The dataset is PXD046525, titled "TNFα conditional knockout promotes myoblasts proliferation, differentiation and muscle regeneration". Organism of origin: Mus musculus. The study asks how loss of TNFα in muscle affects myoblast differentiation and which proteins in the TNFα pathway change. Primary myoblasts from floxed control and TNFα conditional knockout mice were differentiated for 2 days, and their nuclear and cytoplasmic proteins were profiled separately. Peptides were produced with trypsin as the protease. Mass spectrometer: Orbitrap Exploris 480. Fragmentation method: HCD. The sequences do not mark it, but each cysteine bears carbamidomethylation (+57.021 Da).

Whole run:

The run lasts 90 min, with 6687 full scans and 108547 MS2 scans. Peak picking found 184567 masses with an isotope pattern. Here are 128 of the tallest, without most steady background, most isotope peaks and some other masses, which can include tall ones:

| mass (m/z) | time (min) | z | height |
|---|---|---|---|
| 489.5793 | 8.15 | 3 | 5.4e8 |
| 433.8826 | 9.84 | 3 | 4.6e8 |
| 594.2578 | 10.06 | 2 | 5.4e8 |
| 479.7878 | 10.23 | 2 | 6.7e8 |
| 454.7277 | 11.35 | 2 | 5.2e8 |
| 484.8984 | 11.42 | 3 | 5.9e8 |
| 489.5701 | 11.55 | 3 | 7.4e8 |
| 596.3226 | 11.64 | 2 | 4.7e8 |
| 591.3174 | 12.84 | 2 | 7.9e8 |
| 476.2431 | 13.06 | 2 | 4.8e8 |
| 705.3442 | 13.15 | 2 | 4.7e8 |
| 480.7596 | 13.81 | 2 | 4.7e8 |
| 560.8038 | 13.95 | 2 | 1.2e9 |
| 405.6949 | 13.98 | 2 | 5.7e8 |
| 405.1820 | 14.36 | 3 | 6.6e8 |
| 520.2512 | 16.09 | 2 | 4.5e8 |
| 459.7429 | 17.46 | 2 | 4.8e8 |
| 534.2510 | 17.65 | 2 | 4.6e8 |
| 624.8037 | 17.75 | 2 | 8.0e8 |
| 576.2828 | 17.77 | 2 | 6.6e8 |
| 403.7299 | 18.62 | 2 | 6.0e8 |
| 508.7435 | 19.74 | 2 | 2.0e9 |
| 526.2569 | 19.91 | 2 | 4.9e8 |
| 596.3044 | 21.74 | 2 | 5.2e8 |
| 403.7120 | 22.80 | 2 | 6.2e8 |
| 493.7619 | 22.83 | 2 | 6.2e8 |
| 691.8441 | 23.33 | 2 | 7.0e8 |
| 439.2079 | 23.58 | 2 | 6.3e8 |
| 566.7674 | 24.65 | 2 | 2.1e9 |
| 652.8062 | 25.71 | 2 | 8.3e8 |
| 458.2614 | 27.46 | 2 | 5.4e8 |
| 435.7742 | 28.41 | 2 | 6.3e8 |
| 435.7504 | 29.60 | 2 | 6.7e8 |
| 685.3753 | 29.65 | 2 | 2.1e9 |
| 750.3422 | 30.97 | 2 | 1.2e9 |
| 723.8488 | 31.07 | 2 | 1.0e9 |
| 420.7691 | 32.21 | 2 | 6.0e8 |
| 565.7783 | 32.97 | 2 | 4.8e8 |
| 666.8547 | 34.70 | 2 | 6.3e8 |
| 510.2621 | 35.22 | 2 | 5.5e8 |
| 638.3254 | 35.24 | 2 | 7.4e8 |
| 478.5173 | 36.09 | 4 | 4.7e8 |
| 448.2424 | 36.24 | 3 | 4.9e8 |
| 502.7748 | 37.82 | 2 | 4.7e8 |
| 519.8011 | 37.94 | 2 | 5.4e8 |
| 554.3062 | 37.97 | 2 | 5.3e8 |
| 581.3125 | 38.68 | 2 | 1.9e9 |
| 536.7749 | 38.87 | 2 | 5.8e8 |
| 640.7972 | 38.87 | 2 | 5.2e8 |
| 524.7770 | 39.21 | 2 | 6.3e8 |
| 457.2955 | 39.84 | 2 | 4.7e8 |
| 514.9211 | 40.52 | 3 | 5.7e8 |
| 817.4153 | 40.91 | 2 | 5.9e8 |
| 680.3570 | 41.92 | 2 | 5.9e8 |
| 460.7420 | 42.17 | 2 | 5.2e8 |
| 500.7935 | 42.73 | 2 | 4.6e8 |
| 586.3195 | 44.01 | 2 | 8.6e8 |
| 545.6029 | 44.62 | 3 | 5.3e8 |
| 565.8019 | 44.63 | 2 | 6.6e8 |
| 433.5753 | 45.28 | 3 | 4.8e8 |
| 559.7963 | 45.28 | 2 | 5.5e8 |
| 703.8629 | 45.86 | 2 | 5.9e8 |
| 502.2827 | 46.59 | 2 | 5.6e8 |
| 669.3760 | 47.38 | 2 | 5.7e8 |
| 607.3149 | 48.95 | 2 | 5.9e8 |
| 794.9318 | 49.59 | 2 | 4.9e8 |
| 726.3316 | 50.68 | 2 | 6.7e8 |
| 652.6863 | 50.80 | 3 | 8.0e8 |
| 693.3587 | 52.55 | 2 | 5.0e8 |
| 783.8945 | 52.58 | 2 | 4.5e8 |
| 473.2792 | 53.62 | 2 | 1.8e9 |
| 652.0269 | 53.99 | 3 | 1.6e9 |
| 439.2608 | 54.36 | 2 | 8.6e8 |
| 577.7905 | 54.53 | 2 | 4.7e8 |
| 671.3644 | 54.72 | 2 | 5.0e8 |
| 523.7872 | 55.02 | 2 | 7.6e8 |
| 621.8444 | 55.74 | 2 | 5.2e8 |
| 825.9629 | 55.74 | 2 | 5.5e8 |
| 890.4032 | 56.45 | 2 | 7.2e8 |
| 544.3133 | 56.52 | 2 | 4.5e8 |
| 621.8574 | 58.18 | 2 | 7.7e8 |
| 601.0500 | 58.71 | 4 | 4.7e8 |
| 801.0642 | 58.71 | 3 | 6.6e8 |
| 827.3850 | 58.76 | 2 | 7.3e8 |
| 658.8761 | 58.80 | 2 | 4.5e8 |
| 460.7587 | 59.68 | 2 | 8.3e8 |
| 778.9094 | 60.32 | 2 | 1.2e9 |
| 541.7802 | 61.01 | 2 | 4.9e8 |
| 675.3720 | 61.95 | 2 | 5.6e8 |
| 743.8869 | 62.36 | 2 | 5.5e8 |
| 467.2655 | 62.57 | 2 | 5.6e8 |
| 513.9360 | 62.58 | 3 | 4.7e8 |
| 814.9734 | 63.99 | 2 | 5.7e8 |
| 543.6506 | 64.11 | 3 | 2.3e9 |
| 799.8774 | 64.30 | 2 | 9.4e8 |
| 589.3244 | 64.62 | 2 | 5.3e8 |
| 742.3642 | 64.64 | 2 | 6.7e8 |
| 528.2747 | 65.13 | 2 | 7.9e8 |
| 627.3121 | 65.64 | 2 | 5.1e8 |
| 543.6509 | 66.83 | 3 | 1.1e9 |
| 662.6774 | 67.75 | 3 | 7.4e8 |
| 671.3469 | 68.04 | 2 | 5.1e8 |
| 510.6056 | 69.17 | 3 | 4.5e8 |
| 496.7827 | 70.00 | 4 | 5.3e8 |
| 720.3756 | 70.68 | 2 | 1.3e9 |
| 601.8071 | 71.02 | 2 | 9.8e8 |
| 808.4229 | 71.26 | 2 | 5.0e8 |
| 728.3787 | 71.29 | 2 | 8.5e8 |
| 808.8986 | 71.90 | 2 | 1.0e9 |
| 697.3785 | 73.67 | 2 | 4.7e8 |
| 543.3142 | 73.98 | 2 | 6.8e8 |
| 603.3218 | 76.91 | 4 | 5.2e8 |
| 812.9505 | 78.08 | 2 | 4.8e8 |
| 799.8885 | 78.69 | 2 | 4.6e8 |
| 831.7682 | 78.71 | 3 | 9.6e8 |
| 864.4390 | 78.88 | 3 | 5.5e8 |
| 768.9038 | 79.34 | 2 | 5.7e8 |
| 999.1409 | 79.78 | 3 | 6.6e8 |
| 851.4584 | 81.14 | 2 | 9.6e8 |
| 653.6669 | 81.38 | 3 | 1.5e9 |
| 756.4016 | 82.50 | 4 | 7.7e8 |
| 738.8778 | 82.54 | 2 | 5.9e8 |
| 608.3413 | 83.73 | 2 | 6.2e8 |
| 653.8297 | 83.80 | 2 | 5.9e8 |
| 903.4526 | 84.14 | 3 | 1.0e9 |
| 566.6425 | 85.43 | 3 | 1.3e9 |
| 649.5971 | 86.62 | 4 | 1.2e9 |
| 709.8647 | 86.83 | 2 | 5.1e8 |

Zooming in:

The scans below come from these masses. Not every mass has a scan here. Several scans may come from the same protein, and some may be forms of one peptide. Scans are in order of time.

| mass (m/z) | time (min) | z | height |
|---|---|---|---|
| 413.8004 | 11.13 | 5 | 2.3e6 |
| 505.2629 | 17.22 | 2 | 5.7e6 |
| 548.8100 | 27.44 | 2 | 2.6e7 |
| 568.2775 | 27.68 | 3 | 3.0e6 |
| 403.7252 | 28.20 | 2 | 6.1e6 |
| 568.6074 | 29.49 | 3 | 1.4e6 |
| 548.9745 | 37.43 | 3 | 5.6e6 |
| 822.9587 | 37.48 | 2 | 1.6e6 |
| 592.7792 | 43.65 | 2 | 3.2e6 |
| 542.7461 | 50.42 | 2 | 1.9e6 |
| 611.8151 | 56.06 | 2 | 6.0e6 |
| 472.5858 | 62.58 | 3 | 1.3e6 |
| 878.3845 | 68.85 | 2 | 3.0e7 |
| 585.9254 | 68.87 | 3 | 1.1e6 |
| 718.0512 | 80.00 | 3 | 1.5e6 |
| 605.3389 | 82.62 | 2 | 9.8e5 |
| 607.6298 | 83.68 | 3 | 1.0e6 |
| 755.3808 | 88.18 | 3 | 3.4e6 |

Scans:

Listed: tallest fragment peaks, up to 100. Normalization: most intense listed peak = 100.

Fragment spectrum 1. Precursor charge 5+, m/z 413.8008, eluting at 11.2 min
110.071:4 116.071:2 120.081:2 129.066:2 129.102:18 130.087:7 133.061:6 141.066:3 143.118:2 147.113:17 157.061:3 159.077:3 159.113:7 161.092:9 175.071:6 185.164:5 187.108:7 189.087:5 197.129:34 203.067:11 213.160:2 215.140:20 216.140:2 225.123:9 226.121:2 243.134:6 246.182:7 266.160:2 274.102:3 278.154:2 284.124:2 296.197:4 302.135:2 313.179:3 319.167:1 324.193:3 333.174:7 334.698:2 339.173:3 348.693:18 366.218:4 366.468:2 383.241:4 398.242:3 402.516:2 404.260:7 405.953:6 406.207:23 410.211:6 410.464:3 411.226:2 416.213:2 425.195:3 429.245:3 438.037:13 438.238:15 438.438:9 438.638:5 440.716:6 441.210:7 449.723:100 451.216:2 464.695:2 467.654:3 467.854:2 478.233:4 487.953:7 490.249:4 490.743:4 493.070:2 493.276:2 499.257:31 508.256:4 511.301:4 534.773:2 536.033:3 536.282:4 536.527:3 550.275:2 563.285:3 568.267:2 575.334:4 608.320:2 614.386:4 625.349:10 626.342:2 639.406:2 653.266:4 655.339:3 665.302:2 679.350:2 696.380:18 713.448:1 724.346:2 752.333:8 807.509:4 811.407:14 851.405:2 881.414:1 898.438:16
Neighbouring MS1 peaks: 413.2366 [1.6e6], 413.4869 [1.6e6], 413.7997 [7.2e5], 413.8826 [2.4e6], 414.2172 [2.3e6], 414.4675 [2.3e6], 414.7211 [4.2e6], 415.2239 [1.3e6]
Top candidate: unknown

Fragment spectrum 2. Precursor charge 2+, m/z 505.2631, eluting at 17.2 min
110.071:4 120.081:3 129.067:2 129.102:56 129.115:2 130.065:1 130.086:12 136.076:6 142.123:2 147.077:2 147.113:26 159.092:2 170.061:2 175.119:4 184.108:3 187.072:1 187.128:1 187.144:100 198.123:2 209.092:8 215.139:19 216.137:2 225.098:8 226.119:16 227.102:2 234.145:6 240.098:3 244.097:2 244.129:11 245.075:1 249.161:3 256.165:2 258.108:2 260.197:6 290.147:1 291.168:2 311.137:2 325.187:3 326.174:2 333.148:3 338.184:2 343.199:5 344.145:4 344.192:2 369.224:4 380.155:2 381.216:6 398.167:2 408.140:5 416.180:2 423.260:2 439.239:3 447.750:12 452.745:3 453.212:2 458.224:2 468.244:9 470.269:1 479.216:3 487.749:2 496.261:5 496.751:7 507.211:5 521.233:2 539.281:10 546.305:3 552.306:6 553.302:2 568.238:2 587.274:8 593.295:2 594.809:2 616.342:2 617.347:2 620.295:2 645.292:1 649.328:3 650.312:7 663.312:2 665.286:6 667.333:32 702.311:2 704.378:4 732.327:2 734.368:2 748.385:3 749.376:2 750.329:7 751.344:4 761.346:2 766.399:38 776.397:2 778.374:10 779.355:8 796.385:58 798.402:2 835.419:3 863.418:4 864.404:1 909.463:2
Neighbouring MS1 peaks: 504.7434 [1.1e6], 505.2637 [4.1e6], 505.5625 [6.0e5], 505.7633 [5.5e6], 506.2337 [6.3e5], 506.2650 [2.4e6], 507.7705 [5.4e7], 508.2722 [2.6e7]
Top candidate: DKVDEYIK
Conf.: confident, 99%
Labelled peaks:
- y1-H2O, 129.10
- y6, 766.40
- y5, 667.33
- y1, 147.11
- b2-H2O, 226.12
- y7++, 447.75
- y1-NH3, 130.09
- b2, 244.13
- b5, 587.27
- prec-NH3++, 496.75
- y5-NH3, 650.31
- b6, 750.33
- imm(Y), 136.08
- y2, 260.20
- y4, 552.31
- internal DEY, 408.14
- b3, 343.20
- internal VDEY, 507.21
- prec-H2O++, 496.26
- internal VDE, 344.15
- b7, 863.42
- y7-NH3++, 439.24
- a7, 835.42
- y5-H2O, 649.33
- b3-H2O, 325.19
- y6-H2O, 748.39
- b2-NH3, 227.10
- y3, 423.26
- b6-H2O, 732.33
- y6-NH3, 749.38
- b4, 458.22
- b3-NH3, 326.17
- a2, 216.14

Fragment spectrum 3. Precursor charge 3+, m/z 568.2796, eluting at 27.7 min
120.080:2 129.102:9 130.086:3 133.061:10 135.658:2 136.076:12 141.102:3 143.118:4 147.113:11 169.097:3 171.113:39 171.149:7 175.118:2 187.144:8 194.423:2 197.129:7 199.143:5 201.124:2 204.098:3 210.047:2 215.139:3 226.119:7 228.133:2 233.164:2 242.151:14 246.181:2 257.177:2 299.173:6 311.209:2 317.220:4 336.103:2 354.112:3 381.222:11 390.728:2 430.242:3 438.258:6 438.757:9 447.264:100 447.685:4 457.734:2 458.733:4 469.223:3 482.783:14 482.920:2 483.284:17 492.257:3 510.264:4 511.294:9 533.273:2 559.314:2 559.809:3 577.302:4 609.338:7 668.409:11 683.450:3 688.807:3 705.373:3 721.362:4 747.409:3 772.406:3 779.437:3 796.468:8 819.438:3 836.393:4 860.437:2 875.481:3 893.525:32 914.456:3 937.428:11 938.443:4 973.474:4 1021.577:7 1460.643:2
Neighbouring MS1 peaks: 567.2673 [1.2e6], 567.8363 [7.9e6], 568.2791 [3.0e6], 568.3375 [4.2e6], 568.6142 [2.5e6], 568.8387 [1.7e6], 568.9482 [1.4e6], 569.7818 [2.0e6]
Top candidate: LTLNCQNSYVEPHK
Conf.: fairly confident, 90%
Labelled peaks:
- imm(Y), 136.08
- y1, 147.11
- y3, 381.22
- y1-H2O, 129.10
- a2, 187.14
- y5, 609.34
- b2-H2O, 197.13
- y8, 973.47
- y4, 510.26
- y1-NH3, 130.09
- y6, 772.41
- b2, 215.14
- y4-H2O, 492.26
Further peaks fit a co-eluting peptide: LGAPQTHLGLK (2+, m/z 567.84): b2 171.11, b3 242.15, y3 317.22, y6 668.41, b7 705.37, y7 796.47, y8 893.53, y10 1021.58

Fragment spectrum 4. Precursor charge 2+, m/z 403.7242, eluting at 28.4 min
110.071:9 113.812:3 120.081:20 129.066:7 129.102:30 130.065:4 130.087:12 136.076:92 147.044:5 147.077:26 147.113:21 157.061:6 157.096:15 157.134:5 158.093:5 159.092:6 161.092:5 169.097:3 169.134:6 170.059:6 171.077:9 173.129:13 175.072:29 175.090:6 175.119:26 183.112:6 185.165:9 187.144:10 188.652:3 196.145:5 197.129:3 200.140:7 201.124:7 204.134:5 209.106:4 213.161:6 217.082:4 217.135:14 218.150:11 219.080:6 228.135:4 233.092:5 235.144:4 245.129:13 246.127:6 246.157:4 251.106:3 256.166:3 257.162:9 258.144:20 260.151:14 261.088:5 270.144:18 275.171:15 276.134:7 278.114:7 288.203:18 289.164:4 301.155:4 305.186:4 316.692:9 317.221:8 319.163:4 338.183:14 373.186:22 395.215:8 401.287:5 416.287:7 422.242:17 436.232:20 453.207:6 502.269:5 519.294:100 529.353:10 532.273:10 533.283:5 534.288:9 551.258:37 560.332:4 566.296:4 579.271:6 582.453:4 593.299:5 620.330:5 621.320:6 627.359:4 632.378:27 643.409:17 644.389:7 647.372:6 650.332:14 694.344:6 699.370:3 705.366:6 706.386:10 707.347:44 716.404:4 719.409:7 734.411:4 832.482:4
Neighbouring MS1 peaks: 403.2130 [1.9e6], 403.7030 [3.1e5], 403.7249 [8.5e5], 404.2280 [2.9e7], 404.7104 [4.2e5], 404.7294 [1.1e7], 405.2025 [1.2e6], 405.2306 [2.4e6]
Top candidate: SSLPFQK
Conf.: confident, 99%
Labelled peaks:
- y4, 519.29
- y1-H2O, 129.10
- b2, 175.07
- y5, 632.38
- a2, 147.08
- internal PFQ, 373.19
- y1, 147.11
- imm(F), 120.08
- y2-NH3, 258.14
- b3-H2O, 270.14
- y3, 422.24
- y2, 275.17
- y4++, 260.15
- y1-NH3, 130.09
- b5, 532.27
- y5++, 316.69
- y2-H2O, 257.16
- prec-NH3++, 395.22
- y6, 719.41
- b2-H2O, 157.06
- y4-NH3, 502.27

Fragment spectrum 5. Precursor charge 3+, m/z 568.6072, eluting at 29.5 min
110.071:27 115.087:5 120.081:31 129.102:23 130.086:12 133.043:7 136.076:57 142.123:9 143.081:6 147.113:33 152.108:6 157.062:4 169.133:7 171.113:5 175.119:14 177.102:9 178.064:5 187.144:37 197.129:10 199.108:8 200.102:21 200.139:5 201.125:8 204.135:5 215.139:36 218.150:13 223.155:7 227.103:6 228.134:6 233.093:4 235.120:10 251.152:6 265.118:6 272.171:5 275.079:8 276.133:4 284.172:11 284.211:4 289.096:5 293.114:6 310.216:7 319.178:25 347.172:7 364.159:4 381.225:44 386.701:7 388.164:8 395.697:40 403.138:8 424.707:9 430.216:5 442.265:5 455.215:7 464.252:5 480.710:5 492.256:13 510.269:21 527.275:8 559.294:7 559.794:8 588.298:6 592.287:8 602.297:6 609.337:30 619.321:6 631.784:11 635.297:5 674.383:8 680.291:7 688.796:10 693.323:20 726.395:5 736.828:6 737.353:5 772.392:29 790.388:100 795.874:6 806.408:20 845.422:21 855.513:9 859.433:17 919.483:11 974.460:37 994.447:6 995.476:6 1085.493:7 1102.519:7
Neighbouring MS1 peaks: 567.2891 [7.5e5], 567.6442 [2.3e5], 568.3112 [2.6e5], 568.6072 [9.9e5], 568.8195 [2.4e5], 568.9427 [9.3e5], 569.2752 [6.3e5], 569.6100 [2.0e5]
Relative to scan 3, this peptide measures about 0.98 Da heavier. The peaks in common include that scan's b2, y1, y3, y4, y5 and y6. Shifted by that mass: that scan's y8 to 974.46.
Top candidate: LTLNCQN(+0.98)SYVEPHK
Conf.: confident, 99%
Labelled peaks:
- imm(Y), 136.08
- y3, 381.23
- a2, 187.14
- y8, 974.46
- b2, 215.14
- y1, 147.11
- y5, 609.34
- y6, 772.39
- imm(H), 110.07
- y1-H2O, 129.10
- y4, 510.27
- y7, 859.43
- y4-H2O, 492.26
- y1-NH3, 130.09
- y2, 284.17
- y10++, 631.78
- internal PH, 235.12
- b2-H2O, 197.13
- y11++, 688.80
- internal NCQ, 403.14
- internal EP-CO, 199.11
- internal NC, 275.08
- internal LNC, 388.16
- y11-NH3++, 680.29
- y9-NH3, 1085.49
- y9, 1102.52
- imm(C(cam)), 133.04
- b3-H2O, 310.22
- y6++, 386.70
- internal EP, 227.10
- y13++, 795.87
- internal LN, 228.13
- b5, 602.30
- y12-NH3++, 736.83
- internal CQ, 289.10
- b4, 442.27
- internal LN-CO, 200.14
- y7++, 430.22

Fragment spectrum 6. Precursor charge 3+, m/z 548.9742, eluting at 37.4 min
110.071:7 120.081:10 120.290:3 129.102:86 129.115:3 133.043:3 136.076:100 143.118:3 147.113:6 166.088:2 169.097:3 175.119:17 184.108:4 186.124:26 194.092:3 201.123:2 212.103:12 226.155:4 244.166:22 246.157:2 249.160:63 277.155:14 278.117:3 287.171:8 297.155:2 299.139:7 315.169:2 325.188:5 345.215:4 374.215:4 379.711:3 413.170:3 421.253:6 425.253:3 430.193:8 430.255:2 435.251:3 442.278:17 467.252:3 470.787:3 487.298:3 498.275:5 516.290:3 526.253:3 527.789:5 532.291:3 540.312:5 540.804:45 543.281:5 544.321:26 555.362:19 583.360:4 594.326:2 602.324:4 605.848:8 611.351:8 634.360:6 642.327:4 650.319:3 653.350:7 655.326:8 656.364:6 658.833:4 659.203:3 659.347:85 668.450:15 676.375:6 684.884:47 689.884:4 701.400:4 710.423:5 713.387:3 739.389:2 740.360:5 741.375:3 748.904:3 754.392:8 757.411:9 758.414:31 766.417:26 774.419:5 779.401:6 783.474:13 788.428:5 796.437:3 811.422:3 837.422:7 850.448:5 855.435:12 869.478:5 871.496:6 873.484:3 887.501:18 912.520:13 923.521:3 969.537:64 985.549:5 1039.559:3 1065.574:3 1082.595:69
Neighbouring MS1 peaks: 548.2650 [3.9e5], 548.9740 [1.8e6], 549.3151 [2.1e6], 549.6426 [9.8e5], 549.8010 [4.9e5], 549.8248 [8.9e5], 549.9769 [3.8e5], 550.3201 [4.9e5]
Top candidate: LYTGKPNLVN(+0.98)GLQAR
Conf.: confident, 99%
Labelled peaks:
- imm(Y), 136.08
- y6, 659.35
- y10, 1082.60
- b9-NH3, 969.54
- a2, 249.16
- y13++, 684.88
- y7, 758.41
- y14++, 766.42
- internal GK, 186.12
- y5, 544.32
- b8, 887.50
- y1, 175.12
- b2, 277.16
- internal PN, 212.10
- y14-H2O++, 757.41
- internal TGK, 287.17
- y11++, 605.85
- y8, 871.50
- y13-NH3++, 676.38
- y12++, 634.36
- internal PNL, 325.19
- b7, 774.42
- y9, 985.55
- y6-NH3, 642.33
- internal PN-CO, 184.11
- internal KP, 226.16
- y3, 374.22
- imm(R), 129.12
- y10-NH3, 1065.57
- y4, 487.30
- b8-H2O++, 435.25
- y7++, 379.71
- y2, 246.16

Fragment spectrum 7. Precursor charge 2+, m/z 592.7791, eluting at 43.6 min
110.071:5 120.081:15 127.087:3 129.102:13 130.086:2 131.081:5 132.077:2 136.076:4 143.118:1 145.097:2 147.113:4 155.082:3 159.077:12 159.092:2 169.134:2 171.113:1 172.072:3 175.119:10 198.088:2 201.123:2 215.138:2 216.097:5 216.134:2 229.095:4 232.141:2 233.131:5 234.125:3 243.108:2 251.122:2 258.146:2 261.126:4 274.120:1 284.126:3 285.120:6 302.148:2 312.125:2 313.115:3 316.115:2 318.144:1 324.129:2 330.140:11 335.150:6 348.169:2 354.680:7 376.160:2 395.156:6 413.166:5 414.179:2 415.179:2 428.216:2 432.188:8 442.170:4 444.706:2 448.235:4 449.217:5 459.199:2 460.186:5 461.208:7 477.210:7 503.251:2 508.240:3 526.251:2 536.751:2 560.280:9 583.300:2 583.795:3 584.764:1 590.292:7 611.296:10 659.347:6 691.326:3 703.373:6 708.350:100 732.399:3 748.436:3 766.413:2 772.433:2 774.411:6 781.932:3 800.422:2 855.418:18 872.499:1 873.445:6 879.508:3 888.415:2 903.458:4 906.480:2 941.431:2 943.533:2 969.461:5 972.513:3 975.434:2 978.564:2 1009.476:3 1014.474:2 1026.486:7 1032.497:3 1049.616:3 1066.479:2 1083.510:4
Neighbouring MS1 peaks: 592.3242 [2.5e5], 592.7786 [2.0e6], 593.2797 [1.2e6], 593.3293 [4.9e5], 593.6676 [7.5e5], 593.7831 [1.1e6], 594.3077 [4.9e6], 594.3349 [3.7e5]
Top candidate: TGGNFPYLCR
Conf.: confident, 99%
Labelled peaks:
- y5, 708.35
- y6, 855.42
- imm(F), 120.08
- b2, 159.08
- b4, 330.14
- y4, 611.30
- y1, 175.12
- b5, 477.21
- y8, 1026.49
- y5++, 354.68
- y2, 335.15
- y7, 969.46
- b3, 216.10
- a5, 449.22
- b5-NH3, 460.19
- a2, 131.08
- internal PY-CO, 233.13
- imm(Y), 136.08
- y9, 1083.51
- internal GGN, 229.10
- internal PY, 261.13
- y3, 448.24
- b4-NH3, 313.12
- internal GN, 172.07
- y5-NH3, 691.33
- y9-NH3, 1066.48
- a4, 302.15
- b3-H2O, 198.09
- y6++, 428.22
- b5-H2O, 459.20
- internal GGNF, 376.16
- internal LC, 274.12

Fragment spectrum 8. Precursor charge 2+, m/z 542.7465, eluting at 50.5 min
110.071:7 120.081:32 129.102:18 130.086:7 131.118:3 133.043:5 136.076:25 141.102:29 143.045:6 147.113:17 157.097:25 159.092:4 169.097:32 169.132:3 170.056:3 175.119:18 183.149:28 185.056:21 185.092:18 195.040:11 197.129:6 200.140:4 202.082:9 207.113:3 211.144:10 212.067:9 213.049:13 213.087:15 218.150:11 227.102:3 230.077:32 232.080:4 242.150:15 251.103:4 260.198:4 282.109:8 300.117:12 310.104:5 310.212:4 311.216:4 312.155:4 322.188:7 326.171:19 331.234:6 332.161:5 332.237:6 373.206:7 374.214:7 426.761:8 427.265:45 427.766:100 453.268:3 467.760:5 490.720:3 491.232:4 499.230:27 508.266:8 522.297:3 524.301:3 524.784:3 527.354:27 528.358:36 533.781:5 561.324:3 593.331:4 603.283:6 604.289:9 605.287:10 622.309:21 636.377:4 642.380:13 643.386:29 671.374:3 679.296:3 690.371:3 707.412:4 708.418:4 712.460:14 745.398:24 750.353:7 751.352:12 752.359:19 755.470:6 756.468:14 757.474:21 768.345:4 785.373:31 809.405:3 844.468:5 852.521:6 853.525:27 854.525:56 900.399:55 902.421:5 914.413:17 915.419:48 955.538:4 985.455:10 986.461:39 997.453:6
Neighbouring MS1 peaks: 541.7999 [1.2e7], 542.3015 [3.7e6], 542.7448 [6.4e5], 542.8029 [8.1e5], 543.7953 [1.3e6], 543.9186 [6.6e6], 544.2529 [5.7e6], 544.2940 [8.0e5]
Top candidate: SPDYNWFR
Conf.: confident, 99%
Labelled peaks:
- y6, 900.40
- imm(F), 120.08
- y5, 785.37
- y7++, 499.23
- imm(Y), 136.08
- a2, 157.10
- y4, 622.31
- y1, 175.12
- b2, 185.09
- b3, 300.12
- y4-NH3, 605.29
- y3, 508.27
- b3-H2O, 282.11
- y2, 322.19
- y7, 997.45
- imm(W), 159.09
- y5-NH3, 768.35
- y7-NH3++, 490.72

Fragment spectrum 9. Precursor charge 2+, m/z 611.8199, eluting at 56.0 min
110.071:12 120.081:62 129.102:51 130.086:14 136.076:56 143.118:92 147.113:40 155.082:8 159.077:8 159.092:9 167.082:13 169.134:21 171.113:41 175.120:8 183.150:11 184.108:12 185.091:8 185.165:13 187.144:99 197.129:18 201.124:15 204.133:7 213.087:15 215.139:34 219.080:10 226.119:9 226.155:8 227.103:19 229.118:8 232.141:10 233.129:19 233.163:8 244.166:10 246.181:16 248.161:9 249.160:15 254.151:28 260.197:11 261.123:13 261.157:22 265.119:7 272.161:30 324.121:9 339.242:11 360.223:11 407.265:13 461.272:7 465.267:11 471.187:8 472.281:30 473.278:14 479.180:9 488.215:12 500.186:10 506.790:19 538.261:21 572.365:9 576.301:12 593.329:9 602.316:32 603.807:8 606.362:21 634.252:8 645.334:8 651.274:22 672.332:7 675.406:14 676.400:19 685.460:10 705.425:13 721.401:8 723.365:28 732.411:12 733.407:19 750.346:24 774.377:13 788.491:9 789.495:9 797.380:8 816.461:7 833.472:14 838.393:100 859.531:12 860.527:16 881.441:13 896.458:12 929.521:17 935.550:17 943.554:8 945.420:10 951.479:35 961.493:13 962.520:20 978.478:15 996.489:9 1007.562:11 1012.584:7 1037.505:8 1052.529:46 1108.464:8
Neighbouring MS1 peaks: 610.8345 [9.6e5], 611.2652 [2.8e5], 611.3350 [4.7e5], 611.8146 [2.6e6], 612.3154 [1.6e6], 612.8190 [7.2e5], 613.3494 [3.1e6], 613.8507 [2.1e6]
Top candidate: GITIDFDTVNK
Conf.: confident, 99%
Labelled peaks:
- y7, 838.39
- a2, 143.12
- imm(F), 120.08
- y1-H2O, 129.10
- y9, 1052.53
- b2, 171.11
- y1, 147.11
- y8, 951.48
- b3, 272.16
- b3-H2O, 254.15
- y6, 723.37
- y2, 261.16
- y1-NH3, 130.09
- y5, 576.30
- y3, 360.22
- a3, 244.17
- internal DFDT, 479.18
- y4, 461.27

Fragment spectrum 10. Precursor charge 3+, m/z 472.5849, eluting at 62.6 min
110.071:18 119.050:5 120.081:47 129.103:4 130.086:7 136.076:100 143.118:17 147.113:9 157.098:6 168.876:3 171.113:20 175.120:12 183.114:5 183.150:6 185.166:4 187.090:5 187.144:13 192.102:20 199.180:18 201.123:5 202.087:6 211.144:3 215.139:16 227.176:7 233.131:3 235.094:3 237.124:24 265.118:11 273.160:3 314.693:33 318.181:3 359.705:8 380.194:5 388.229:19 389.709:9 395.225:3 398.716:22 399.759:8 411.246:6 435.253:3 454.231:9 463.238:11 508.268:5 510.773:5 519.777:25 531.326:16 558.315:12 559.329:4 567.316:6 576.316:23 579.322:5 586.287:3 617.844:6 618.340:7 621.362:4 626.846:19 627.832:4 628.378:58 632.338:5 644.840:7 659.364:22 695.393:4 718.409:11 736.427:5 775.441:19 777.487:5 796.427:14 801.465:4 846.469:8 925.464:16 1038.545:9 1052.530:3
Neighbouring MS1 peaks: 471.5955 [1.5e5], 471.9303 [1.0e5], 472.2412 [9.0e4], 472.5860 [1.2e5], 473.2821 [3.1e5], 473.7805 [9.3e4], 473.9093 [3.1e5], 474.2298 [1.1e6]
Top candidate: YTILEHTFHVR
Conf.: confident, 99%
Labelled peaks:
- imm(Y), 136.08
- imm(F), 120.08
- y8++, 519.78
- a2, 237.12
- y9++, 576.32
- y5, 659.36
- y6++, 398.72
- y10++, 626.85
- internal IL-CO, 199.18
- imm(H), 110.07
- y7, 925.46
- internal TI, 215.14
- y6, 796.43
- internal TI-CO, 187.14
- y1, 175.12
- y4, 558.32
- y7++, 463.24
- b2, 265.12
- y8, 1038.55
- y6-H2O++, 389.71
- y7-H2O++, 454.23
- internal IL, 227.18
- y10-NH3++, 618.34
- y3, 411.25
- y9-H2O++, 567.32
- y10-H2O++, 617.84
- y8-H2O++, 510.77
- internal LEH, 380.19

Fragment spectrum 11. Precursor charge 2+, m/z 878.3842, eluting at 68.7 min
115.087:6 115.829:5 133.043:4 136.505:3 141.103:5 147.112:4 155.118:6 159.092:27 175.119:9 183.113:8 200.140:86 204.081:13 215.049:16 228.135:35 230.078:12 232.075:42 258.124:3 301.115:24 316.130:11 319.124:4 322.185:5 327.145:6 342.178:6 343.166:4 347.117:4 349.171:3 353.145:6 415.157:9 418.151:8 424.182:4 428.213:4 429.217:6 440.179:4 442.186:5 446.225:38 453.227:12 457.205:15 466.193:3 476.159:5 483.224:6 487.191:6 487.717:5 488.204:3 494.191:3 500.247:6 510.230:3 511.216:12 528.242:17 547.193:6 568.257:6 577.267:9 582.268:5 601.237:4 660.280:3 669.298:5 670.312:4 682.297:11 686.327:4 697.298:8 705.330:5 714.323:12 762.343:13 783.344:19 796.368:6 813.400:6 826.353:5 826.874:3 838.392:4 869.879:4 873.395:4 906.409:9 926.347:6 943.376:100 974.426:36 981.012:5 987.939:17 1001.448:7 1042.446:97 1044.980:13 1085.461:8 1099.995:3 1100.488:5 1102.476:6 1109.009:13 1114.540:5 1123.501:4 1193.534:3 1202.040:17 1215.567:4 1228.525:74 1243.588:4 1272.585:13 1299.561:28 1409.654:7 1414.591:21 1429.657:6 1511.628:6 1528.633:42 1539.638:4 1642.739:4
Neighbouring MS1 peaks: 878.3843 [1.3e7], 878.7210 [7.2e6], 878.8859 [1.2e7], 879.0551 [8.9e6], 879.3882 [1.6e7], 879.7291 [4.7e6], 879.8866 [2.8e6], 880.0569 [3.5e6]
Top candidate: NINDAWVCTNDMFR
Conf.: confident, 99%
Labelled peaks:
- y7, 943.38
- y8, 1042.45
- a2, 200.14
- y9, 1228.53
- y12, 1528.63
- b2, 228.14
- y10, 1299.56
- imm(W), 159.09
- internal NDA, 301.12
- y11, 1414.59
- y6, 783.34
- b5, 528.24
- b4, 457.21
- internal ND, 230.08
- y3, 453.23
- b6, 714.32
- b5-NH3, 511.22
- y5, 682.30
- y1, 175.12
- b6-NH3, 697.30
- internal NDAW, 487.19
- a5, 500.25
- y7-NH3, 926.35
- b7-NH3, 796.37
- b3, 342.18
- y4, 568.26
- y2, 322.19
- b4-NH3, 440.18
- a6, 686.33
- imm(C(cam)), 133.04
- b5-H2O, 510.23
- internal AW, 258.12

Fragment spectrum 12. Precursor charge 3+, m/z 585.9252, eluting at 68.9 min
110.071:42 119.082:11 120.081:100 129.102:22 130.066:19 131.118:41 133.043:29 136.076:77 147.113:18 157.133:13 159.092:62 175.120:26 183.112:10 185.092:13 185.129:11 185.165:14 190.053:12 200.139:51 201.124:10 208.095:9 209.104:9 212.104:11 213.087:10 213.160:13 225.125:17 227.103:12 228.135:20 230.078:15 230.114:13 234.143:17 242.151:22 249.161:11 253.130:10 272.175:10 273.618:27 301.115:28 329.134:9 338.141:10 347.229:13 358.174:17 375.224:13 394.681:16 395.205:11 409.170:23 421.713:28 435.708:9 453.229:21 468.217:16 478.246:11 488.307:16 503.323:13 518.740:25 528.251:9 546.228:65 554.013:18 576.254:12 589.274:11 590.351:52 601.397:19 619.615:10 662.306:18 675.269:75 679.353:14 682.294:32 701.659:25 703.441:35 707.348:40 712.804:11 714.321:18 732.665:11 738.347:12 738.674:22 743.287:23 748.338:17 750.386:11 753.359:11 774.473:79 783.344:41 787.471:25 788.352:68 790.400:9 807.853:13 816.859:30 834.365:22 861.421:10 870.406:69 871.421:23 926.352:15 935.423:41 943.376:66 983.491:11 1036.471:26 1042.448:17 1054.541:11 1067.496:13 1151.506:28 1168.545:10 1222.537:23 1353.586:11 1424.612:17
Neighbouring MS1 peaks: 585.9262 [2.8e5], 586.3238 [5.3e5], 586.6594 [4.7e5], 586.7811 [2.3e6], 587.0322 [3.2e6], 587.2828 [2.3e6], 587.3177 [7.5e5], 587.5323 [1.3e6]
The same neutral mass as scan 11, in a different charge state and at about the same time. The peaks in common include scan 11's b2, b6, y1, y3, y5, y6, y7 and y8.
Top candidate: NINDAWVCTNDMFR
Conf.: confident, 99%
Labelled peaks:
- imm(F), 120.08
- y7, 943.38
- imm(W), 159.09
- a2, 200.14
- y6, 783.34
- y5, 682.29
- imm(C(cam)), 133.04
- internal NDA, 301.12
- y1, 175.12
- y3, 453.23
- b2, 228.14
- b6, 714.32
- y8, 1042.45
- y7-NH3, 926.35
Further peaks fit a co-eluting peptide: VAGHDINYLALSGVLSK (3+, m/z 586.32): y1 147.11, y2 234.14, y3 347.23, y5 503.32, y6 590.35, b7 707.35, y8 774.47, b8 870.41, b9 983.49

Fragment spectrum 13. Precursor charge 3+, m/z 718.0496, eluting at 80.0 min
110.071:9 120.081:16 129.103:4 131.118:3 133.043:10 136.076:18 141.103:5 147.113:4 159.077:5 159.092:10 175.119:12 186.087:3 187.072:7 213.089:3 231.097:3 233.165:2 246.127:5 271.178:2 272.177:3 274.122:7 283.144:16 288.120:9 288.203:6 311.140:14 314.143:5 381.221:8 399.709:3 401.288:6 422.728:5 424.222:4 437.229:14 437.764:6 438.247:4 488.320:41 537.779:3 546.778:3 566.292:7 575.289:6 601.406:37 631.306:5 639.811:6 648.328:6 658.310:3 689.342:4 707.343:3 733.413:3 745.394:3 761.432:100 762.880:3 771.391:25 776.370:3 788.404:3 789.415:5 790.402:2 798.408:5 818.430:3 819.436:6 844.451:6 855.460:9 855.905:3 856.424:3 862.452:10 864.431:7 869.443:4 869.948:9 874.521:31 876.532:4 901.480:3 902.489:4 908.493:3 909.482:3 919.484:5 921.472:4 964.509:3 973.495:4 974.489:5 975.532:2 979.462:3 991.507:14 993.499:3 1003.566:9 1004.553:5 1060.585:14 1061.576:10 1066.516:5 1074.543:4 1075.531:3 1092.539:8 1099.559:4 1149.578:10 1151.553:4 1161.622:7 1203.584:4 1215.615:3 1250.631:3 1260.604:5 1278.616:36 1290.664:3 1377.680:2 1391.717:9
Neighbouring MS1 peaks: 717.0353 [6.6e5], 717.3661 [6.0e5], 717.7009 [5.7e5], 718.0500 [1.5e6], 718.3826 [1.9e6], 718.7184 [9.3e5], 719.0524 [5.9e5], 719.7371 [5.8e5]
Top candidate: IWHPNITETGEICLSLLR
Conf.: confident, 99%
Labelled peaks:
- y6, 761.43
- y4, 488.32
- y5, 601.41
- b11, 1278.62
- y7, 874.52
- b3, 437.23
- y9, 1060.59
- b8, 991.51
- y1, 175.12
- imm(W), 159.09
- b10, 1149.58
- imm(C(cam)), 133.04
- b7, 862.45
- imm(H), 110.07
- y8, 1003.57
- internal ETG, 288.12
- y6++, 381.22
- b9, 1092.54
- internal GE, 187.07
- y10, 1161.62
- internal IC, 274.12
- b5, 648.33
- y3, 401.29
- y2, 288.20
- b7-H2O, 844.45
- b10++, 575.29
- y7++, 437.76
- b11++, 639.81
- internal TG, 159.08
- b11-H2O, 1260.60
- internal IC-CO, 246.13
- b7-H2O++, 422.73
- b5-NH3, 631.31
- b8-H2O, 973.50
- b9-H2O, 1074.54
- b9-NH3, 1075.53
- internal TE, 231.10
- a2, 272.18
- y11, 1290.66
- b9++, 546.78
- b9-H2O++, 537.78
- internal TE-H2O, 213.09
- b13++, 776.37
- y2-NH3, 271.18

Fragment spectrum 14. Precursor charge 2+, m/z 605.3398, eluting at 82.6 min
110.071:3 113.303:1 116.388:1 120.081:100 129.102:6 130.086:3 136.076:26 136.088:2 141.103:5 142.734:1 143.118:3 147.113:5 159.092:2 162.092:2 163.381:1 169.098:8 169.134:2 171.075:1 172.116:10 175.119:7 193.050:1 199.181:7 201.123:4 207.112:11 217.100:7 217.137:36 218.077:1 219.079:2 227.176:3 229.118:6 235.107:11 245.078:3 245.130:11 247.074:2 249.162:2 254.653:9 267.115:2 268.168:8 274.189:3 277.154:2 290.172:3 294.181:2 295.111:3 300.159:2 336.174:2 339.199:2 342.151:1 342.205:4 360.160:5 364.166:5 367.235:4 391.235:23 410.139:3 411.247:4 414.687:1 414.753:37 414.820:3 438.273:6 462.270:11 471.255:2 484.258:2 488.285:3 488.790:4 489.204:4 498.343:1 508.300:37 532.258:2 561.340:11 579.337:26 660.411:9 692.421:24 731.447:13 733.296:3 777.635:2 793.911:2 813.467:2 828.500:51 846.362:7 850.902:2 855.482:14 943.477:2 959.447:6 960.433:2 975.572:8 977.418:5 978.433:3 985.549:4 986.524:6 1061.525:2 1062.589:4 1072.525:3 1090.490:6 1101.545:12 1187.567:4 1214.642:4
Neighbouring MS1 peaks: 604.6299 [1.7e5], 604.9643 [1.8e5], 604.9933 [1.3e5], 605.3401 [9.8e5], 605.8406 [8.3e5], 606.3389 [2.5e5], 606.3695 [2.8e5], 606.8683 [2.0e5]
Top candidate: FSFPAVVAPFK
Conf.: confident, 99%
Labelled peaks:
- imm(F), 120.08
- y8, 828.50
- y8++, 414.75
- y3, 391.24
- y7, 731.45
- y4, 462.27
- a2, 207.11
- y5, 561.34
- b2, 235.11
- internal FP, 245.13
- y6, 660.41
- internal PA, 169.10
- y9, 975.57
- internal PAV, 268.17
- b2-H2O, 217.10
- internal PAVVA, 438.27
- y1-H2O, 129.10
- y1, 147.11
- b3-H2O, 364.17
- internal PA-CO, 141.10
- y10, 1062.59
- internal PAVV, 367.24
- y1-NH3, 130.09
- y9++, 488.29
- b5-H2O, 532.26
- y2-NH3, 277.15
- y2, 294.18

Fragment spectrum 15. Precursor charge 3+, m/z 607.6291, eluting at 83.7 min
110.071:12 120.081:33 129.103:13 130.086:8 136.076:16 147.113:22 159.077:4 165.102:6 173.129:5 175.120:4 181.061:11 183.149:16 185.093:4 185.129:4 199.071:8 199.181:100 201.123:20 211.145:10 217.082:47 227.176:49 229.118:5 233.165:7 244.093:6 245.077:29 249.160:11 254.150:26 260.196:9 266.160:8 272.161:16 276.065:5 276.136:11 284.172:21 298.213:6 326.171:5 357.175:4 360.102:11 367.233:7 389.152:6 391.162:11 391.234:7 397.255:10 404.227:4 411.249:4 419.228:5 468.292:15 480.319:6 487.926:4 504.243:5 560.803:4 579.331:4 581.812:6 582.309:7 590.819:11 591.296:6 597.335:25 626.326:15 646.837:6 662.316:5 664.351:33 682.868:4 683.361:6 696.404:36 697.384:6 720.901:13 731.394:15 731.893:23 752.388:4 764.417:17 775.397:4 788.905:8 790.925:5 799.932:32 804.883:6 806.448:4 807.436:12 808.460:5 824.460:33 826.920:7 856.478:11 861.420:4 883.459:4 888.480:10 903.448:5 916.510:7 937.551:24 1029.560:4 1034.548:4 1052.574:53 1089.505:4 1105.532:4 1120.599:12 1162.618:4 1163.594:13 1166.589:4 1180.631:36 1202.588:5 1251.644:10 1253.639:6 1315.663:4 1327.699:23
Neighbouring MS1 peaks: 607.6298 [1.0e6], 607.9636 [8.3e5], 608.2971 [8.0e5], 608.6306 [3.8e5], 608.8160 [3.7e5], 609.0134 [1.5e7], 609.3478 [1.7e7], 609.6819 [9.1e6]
Top candidate: DEDPIMGFHQMFLLK
Conf.: confident, 99%
Labelled peaks:
- a2, 217.08
- imm(F), 120.08
- b2, 245.08
- y12++ M+1, 731.89
- y1, 147.11
- y10++, 626.33
- y12++, 731.39
- y1-H2O, 129.10
- imm(H), 110.07
- y9, 1120.60
- b3, 360.10
- y10, 1251.64
- y2, 260.20
- y13++, 788.91
- y1-NH3, 130.09
- y7, 916.51
- y11++, 682.87
- y9++, 560.80

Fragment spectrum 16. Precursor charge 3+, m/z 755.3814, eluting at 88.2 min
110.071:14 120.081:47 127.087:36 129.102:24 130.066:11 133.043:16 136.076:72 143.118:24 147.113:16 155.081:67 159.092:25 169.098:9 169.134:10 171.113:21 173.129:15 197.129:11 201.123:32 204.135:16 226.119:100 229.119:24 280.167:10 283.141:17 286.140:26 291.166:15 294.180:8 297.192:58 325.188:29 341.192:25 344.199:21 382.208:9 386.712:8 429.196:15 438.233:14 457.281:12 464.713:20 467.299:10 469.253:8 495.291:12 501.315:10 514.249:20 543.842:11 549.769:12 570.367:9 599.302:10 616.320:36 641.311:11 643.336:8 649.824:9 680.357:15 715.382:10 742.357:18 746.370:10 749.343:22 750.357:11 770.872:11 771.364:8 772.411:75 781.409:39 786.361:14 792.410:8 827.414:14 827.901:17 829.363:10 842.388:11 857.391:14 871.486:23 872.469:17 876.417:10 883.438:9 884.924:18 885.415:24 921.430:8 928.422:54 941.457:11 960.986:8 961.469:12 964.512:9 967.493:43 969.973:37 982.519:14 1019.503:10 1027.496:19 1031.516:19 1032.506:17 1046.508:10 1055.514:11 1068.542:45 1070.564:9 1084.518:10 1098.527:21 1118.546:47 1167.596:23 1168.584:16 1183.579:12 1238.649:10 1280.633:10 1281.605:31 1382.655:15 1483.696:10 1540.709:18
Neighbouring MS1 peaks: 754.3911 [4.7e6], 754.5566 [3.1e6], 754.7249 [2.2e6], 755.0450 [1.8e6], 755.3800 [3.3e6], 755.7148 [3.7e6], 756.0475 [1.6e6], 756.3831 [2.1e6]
Top candidate: none found
Some peaks fit a peptide that may have been co-isolated: GPAVGIDLGTTYSCVGVFQHGK (3+, m/z 755.05): y1 147.11, b2 155.08, y2 204.14, b3 226.12, b4 325.19, y3 341.19, b5 382.21, y4 469.25, b6 495.29, y5 616.32, y7 772.41, b11 982.52, y9 1031.52, y10 1118.55, y11 1281.61, y12 1382.66, y13 1483.70

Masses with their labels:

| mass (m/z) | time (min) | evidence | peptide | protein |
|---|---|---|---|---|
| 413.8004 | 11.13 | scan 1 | unknown | - |
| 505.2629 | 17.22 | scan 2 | DKVDEYIK | Ube2f |
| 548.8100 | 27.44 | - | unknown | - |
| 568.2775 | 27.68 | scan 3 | LTLNCQNSYVEPHK | Spg21 |
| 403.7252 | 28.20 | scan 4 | SSLPFQK | Nutf2 |
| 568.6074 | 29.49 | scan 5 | LTLNCQN(+0.98)SYVEPHK | Spg21 |
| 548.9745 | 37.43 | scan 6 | LYTGKPNLVN(+0.98)GLQAR | Erg28 |
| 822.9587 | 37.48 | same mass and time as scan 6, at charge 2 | LYTGKPNLVN(+0.98)GLQAR | Erg28 |
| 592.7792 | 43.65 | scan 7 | TGGNFPYLCR | Spg21 |
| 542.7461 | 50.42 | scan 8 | SPDYNWFR | Spg21 |
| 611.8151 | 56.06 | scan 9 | GITIDFDTVNK | Gars1 |
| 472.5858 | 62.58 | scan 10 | YTILEHTFHVR | Gars1 |
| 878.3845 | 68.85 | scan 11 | NINDAWVCTNDMFR | Nutf2 |
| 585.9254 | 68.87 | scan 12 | NINDAWVCTNDMFR | Nutf2 |
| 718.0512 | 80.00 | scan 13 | IWHPNITETGEICLSLLR | Ube2f (or a close relative) |
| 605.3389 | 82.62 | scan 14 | FSFPAVVAPFK | Gars1 |
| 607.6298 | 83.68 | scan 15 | DEDPIMGFHQMFLLK | Nutf2 |
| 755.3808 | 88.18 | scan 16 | unknown | - |

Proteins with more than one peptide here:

- Scans 2 and 13: 2 peptides of NEDD8-conjugating enzyme UBE2F (Ube2f, Q9CY34). These scans cover residues 104-121 and 174-181 of its 185 residues. 1 of the peptides could also come from a close relative.
- Scans 3, 5, 7 and 8: 3 peptides of Maspardin (Spg21, Q9CQC8). These scans cover residues 7-14, 200-213 and 252-261 of its 308 residues.
- Scans 4, 11, 12 and 15: 3 peptides of Nuclear transport factor 2 (Nutf2, P61971). These scans cover residues 57-63 and 92-120 of its 127 residues.
- Scans 9, 10 and 14: 3 peptides of Glycine--tRNA ligase (Gars1, Q9CZD3). These scans cover residues 576-586, 595-605 and 659-669 of its 729 residues.